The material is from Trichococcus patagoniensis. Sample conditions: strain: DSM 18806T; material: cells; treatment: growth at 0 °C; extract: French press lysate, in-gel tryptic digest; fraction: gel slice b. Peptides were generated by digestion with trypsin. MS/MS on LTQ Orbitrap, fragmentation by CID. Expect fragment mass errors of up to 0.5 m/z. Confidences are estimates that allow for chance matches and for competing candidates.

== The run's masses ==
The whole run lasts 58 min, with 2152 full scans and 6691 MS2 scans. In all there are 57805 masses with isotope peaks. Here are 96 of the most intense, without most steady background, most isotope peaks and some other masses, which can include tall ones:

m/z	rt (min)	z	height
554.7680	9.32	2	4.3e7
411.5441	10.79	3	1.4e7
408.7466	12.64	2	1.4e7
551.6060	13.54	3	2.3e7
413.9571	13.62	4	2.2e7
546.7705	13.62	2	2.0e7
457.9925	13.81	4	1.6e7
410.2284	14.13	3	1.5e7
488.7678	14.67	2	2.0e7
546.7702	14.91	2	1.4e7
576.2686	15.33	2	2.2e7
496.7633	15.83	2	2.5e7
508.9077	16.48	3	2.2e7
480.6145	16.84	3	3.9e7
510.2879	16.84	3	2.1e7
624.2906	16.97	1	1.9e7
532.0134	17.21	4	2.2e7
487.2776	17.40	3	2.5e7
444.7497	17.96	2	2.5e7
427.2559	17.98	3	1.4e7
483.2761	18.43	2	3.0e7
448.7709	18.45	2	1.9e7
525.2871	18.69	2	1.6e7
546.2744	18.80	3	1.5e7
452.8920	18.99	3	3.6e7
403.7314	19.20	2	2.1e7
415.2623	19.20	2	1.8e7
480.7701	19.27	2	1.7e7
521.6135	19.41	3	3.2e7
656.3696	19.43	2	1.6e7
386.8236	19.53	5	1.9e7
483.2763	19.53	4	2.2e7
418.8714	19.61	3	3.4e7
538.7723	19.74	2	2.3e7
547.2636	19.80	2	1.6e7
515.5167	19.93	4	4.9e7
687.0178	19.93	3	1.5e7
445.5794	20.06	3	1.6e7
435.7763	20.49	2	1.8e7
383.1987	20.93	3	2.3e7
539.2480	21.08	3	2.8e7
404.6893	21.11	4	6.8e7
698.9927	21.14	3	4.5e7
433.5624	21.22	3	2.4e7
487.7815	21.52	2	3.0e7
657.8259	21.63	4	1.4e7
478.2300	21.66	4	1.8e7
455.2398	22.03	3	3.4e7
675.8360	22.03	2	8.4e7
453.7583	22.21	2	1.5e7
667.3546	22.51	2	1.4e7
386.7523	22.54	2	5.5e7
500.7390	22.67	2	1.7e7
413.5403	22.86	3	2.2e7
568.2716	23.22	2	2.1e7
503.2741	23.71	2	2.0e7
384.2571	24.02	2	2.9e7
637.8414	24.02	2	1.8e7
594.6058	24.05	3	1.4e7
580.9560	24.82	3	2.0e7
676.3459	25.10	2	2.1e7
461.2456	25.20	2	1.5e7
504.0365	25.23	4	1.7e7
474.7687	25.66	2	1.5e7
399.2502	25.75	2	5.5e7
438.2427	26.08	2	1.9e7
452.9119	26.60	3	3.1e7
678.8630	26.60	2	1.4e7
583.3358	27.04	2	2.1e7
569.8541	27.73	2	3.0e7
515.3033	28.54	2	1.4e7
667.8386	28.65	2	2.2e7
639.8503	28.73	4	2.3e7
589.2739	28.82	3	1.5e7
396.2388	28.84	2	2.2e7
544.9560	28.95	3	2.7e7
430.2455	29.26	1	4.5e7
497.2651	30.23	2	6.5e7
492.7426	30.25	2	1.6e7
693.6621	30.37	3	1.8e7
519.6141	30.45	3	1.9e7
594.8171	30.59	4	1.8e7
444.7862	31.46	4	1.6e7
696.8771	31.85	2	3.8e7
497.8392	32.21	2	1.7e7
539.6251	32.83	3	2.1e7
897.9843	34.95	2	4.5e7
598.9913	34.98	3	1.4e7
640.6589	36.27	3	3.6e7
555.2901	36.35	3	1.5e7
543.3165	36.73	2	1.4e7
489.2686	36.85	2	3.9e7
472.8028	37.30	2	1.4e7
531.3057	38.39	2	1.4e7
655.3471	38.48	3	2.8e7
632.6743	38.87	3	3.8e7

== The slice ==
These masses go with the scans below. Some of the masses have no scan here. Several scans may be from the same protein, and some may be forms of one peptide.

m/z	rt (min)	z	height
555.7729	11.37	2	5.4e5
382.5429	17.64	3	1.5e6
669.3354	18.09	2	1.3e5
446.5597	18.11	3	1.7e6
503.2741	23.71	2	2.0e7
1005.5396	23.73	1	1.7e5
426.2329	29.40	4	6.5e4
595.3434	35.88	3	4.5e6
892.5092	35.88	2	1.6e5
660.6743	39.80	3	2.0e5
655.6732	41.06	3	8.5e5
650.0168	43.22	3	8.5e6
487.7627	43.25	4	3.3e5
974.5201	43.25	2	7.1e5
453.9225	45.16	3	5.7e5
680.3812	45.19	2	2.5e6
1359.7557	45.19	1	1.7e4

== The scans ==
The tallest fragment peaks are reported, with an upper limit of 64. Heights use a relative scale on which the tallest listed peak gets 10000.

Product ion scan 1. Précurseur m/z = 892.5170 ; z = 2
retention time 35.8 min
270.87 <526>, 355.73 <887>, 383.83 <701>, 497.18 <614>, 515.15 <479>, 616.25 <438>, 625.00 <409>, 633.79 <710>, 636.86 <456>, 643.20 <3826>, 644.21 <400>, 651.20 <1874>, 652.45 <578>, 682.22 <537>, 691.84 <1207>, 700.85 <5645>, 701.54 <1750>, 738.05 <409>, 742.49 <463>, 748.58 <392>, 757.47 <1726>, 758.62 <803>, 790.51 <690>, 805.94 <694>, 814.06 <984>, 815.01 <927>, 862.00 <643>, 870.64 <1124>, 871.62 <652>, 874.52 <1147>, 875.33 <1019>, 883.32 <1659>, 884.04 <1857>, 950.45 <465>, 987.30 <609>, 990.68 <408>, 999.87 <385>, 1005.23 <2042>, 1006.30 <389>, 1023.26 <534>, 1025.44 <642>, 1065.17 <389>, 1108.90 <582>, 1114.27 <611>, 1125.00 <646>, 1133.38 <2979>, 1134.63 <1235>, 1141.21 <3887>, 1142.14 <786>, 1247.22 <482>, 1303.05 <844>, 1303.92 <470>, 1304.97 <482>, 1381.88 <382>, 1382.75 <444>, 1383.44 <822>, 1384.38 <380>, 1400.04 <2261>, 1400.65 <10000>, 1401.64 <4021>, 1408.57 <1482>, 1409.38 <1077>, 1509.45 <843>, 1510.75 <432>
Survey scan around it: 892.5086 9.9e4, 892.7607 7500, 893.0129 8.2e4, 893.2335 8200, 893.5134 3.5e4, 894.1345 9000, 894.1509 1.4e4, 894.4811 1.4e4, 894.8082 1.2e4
Possible identities:
* GVNLPGIKTNFPGLTQK | confident
Source protein: Pyruvate kinase (C8U37_10753, A0A2T5ILI6)
Interpreted peaks:
b3: 270.87
b4: 383.83
y6: 643.20
y6 isotope: 644.21
b7: 651.20
y13-H2O++: 691.84
y13++: 700.85
y14++: 757.47
y15++: 814.06
precursor-H2O++: 883.32
y9-H2O: 987.30
y9: 1005.23
y9 isotope: 1006.30
y10: 1133.38
b11: 1141.21
b11 isotope: 1142.14
y13-NH3: 1383.44
y13-NH3 isotope: 1384.38
y13: 1400.65
y13 isotope: 1401.64
b14: 1408.57
b14 isotope: 1409.38
b15: 1509.45

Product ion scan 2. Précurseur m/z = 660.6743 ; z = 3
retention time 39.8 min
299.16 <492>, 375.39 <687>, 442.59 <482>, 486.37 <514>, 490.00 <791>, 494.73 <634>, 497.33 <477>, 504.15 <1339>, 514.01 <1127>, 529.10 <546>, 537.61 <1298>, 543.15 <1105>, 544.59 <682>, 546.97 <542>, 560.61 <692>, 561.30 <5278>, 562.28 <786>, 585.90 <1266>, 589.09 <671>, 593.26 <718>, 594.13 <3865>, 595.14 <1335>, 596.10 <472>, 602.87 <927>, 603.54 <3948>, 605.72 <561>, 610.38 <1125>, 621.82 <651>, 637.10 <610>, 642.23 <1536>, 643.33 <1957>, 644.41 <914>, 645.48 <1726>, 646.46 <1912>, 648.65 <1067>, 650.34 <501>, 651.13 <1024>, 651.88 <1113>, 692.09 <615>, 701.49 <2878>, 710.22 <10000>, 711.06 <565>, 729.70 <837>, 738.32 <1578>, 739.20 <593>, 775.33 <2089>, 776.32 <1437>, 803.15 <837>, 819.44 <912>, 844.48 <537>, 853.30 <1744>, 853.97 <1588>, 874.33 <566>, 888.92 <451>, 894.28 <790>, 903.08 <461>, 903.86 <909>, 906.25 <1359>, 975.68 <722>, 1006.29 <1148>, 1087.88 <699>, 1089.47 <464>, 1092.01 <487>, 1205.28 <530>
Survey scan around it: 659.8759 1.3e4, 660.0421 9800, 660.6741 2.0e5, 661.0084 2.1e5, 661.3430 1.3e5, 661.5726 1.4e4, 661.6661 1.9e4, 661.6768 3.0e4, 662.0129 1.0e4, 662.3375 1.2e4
Possible identities: no confident match

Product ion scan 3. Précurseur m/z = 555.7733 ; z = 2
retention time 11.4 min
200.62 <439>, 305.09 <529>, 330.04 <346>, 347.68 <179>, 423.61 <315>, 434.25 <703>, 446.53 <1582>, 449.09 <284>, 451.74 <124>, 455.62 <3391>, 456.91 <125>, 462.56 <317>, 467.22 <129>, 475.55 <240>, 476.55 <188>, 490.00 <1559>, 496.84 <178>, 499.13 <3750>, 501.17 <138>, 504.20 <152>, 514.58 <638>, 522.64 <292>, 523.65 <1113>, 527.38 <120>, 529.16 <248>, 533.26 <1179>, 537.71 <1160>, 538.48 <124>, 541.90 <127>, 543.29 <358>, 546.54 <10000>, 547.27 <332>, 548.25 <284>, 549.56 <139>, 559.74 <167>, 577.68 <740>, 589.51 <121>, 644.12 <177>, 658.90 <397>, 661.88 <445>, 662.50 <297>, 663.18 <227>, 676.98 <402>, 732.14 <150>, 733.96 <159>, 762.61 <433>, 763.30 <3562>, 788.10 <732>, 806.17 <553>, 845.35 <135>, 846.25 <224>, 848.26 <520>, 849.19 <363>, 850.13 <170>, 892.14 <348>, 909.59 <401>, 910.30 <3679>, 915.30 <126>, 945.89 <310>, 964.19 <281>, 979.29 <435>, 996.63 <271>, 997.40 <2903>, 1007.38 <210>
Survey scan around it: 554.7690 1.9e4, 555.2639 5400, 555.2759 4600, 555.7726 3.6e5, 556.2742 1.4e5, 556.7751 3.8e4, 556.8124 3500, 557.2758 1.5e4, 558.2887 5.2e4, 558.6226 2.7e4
Possible identities:
* ISM[Oxidation]TEVEGTK | confident
Source protein: Pyruvate kinase (C8U37_10753, A0A2T5ILI6)
Interpreted peaks:
y3: 305.09
b3-H2O: 330.04
y4: 434.25
y8-H2O++: 446.53
b4: 449.09
y8++: 455.62
y9-H2O++: 490.00
y9++: 499.13
y5: 533.26
precursor-H2O++: 546.54
y7: 763.30
b7-H2O: 788.10
b7: 806.17
y8: 910.30
b9: 964.19
y9-H2O: 979.29
y9: 997.40

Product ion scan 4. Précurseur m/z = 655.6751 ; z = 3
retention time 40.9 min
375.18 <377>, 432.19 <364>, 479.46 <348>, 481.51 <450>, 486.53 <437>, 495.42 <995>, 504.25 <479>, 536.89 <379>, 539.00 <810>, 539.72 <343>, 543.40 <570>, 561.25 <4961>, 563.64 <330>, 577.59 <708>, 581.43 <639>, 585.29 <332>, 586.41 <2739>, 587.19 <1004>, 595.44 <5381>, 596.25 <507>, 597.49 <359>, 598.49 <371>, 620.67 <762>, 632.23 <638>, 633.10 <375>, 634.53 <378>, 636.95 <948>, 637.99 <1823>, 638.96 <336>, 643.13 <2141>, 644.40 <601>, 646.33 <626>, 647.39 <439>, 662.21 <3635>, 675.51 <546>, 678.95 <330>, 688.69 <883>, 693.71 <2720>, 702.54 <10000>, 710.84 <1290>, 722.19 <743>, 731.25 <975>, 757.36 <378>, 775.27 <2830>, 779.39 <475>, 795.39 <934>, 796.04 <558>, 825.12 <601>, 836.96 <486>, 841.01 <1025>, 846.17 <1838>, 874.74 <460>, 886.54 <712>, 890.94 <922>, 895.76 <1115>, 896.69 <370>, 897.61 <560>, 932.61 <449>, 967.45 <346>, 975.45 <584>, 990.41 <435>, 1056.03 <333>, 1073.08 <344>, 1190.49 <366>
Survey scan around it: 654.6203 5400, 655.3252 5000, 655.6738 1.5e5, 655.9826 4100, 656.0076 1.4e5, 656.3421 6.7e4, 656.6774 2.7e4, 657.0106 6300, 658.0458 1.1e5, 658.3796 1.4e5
Possible identities:
* TN[Deamidated]NM[Oxidation]KDGIVSLITGETVR | likely
* TNN[Deamidated]M[Oxidation]KDGIVSLITGETVR | unlikely
Source protein: Pyruvate kinase (C8U37_10753, A0A2T5ILI6)
Interpreted peaks for the first candidate:
y3: 375.18
b9++: 495.42
y4: 504.25
b10++: 539.00
y5: 561.25
b11++: 595.44
b12-H2O++: 643.13
y6: 662.21
b13-H2O++: 693.71
b13++: 702.54
b14++: 731.25
y7-H2O: 757.36
y7: 775.27
b16++: 846.17
b17++: 895.76
y9: 975.45
b9: 990.41
b11: 1190.49

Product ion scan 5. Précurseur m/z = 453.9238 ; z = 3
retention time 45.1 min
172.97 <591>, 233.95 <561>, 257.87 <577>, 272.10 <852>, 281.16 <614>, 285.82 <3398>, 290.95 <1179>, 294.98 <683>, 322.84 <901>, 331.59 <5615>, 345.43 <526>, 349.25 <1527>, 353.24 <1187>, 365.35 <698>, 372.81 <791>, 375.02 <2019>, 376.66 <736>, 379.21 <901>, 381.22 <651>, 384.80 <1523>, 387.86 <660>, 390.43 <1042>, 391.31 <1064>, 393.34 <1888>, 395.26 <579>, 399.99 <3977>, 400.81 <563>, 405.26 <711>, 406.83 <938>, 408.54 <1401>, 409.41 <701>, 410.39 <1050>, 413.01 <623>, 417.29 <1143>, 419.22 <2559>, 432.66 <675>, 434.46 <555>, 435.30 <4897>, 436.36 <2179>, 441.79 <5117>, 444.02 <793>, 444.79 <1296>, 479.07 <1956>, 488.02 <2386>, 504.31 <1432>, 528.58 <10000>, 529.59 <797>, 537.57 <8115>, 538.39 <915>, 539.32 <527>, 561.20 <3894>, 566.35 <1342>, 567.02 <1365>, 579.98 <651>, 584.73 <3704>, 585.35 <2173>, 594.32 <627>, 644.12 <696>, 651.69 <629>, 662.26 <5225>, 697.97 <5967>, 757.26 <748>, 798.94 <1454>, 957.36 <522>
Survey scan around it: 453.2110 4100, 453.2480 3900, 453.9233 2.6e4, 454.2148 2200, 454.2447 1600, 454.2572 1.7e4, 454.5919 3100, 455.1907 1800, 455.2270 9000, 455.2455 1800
Possible identities:
* DGIVSLITGETVR | confident
Source protein: Pyruvate kinase (C8U37_10753, A0A2T5ILI6)
Interpreted peaks:
b2: 172.97
y5++: 281.16
b3: 285.82
y6++: 331.59
y3: 375.02
y7-H2O++: 379.21
b8-H2O++: 391.31
b8++: 399.99
y8++: 444.79
y9++: 488.02
y4: 504.31
y10++: 537.57
y5: 561.20
b6 or y11-H2O++: 585.35
y11++: 594.32
y6: 662.26
y7-H2O: 757.26

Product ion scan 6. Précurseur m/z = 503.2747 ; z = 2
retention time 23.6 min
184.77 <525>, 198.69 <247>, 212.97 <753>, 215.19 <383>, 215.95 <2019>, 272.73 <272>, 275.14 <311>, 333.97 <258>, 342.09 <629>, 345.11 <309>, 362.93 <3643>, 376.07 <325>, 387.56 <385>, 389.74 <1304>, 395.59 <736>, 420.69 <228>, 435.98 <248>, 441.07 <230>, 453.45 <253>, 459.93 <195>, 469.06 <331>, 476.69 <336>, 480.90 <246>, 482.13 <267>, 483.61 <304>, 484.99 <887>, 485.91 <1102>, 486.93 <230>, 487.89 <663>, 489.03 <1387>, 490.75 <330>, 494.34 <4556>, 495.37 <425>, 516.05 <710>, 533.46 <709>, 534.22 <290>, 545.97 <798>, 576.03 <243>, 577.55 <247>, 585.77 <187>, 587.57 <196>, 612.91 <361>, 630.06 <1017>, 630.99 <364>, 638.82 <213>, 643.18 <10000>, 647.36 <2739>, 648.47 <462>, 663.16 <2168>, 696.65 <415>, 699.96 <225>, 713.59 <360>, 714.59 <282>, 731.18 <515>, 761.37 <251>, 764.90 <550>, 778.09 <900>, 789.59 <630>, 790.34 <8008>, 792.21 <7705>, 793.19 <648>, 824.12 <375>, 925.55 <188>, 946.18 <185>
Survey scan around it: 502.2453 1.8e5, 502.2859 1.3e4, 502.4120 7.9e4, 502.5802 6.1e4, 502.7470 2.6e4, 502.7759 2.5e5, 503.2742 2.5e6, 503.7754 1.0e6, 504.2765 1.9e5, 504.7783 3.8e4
Against scan 1, this peptide measures about 778.48 Da lighter. Recurring here: scan 1's y6. Shifted by that mass: that scan's b11 to 362.93 (b3 here), b14 to 630.06 (b6 here), b15 to 731.18 (b7 here).
Possible identities:
* TNFPGLTQK | confident
Source protein: Pyruvate kinase (C8U37_10753, A0A2T5ILI6)
Interpreted peaks:
b2: 215.95
y2: 275.14
b3: 362.93
y3: 376.07
b4: 459.93
y4: 489.03
precursor-H2O++: 494.34
y5: 545.97
b6: 630.06
b6 isotope: 630.99
y6: 643.18
b7: 731.18
y7: 790.34

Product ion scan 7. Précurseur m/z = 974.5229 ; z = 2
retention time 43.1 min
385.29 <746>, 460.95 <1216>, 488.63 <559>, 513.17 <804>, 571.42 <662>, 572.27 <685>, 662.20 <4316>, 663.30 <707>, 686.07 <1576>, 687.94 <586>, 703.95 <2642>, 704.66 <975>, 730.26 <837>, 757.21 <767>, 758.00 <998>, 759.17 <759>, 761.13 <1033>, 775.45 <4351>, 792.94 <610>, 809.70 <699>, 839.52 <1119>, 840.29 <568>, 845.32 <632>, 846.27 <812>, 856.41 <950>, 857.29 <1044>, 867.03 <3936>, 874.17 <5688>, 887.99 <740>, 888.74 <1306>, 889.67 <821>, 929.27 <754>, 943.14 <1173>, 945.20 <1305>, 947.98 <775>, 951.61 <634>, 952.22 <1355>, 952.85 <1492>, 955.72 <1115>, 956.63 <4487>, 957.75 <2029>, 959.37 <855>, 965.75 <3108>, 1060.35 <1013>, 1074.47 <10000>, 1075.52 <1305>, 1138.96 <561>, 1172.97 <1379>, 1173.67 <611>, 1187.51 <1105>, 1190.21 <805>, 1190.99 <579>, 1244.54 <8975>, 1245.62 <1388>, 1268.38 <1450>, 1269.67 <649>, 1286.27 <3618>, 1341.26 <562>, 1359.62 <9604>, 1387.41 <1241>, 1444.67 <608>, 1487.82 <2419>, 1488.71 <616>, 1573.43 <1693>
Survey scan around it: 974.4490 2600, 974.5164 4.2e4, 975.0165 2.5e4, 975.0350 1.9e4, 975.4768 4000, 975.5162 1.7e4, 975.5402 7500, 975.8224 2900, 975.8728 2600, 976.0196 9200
Against scan 5, this peptide measures about 588.28 Da heavier. The peaks in common include that scan's y6. Shifted by that mass: scan 5's b2 to 761.13 (b7 here), b3 to 874.17 (b8 here).
Possible identities:
* TNNMKDGIVSLITGETVR | confident
Source protein: Pyruvate kinase (C8U37_10753, A0A2T5ILI6)
Interpreted peaks:
b4: 460.95
b5-NH3: 572.27
y6: 662.20
y6 isotope: 663.30
b6-H2O: 686.07
b6: 703.95
y7-H2O: 757.21
b7: 761.13
y7: 775.45
y15++: 809.70
a8: 846.27
b8-H2O: 856.41
b8-NH3: 857.29
y16++: 867.03
b8: 874.17
precursor-H2O++: 965.75
b10: 1060.35
y10: 1074.47
y10 isotope: 1075.52
b11: 1173.67
y11: 1187.51
y12: 1244.54
y12 isotope: 1245.62
b12-H2O: 1268.38
b12-NH3: 1269.67
b12: 1286.27
y13: 1359.62
b13: 1387.41
b14: 1444.67
y14: 1487.82
y14 isotope: 1488.71
b15: 1573.43

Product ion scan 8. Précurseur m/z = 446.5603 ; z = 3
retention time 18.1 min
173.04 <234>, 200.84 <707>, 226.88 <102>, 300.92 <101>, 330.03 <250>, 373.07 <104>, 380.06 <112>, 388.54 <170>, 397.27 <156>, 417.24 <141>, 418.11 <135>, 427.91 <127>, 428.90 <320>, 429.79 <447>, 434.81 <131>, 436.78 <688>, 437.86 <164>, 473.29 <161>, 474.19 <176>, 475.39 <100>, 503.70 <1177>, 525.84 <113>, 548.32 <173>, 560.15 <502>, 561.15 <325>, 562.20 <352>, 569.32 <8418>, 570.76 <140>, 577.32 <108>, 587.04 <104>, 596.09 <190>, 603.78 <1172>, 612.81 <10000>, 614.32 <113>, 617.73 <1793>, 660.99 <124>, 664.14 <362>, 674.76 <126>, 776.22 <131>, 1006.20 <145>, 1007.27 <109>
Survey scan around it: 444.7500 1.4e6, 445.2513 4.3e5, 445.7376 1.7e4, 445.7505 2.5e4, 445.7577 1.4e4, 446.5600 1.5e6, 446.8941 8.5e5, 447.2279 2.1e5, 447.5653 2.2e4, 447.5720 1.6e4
Possible identities:
* ISMTEVEGTKDK | confident
Source protein: Pyruvate kinase (C8U37_10753, A0A2T5ILI6)
Interpreted peaks:
a2: 173.04
b2: 200.84
y9++: 503.70
y10-H2O++: 560.15
b5: 562.20
y10++: 569.32
y11-H2O++: 603.78
y11++: 612.81

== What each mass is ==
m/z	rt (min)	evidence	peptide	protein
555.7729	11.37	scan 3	ISM[Oxidation]TEVEGTK	Pyruvate kinase (A0A2T5ILI6)
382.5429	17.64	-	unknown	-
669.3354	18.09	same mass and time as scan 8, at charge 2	ISMTEVEGTKDK	Pyruvate kinase (A0A2T5ILI6)
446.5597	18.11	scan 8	ISMTEVEGTKDK	Pyruvate kinase (A0A2T5ILI6)
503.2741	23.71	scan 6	TNFPGLTQK	Pyruvate kinase (A0A2T5ILI6)
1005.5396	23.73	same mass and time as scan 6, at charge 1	TNFPGLTQK	Pyruvate kinase (A0A2T5ILI6)
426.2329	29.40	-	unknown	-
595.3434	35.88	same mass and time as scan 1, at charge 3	GVNLPGIKTNFPGLTQK	Pyruvate kinase (A0A2T5ILI6)
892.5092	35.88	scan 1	GVNLPGIKTNFPGLTQK	Pyruvate kinase (A0A2T5ILI6)
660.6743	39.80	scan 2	unknown	-
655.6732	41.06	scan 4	TN[Deamidated]NM[Oxidation]KDGIVSLITGETVR (site uncertain)	Pyruvate kinase (A0A2T5ILI6)
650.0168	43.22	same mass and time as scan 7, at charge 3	TNNMKDGIVSLITGETVR	Pyruvate kinase (A0A2T5ILI6)
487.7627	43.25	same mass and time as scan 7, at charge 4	TNNMKDGIVSLITGETVR	Pyruvate kinase (A0A2T5ILI6)
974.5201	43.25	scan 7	TNNMKDGIVSLITGETVR	Pyruvate kinase (A0A2T5ILI6)
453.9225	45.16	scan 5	DGIVSLITGETVR	Pyruvate kinase (A0A2T5ILI6)
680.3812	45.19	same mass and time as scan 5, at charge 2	DGIVSLITGETVR	Pyruvate kinase (A0A2T5ILI6)
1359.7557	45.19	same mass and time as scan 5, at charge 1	DGIVSLITGETVR	Pyruvate kinase (A0A2T5ILI6)

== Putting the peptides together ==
- Scans 1, 3, 4, 5, 6, 7 and 8: 6 peptides of Pyruvate kinase (C8U37_10753, A0A2T5ILI6). These scans cover residues 74-103 and 157-173 of its 585 residues.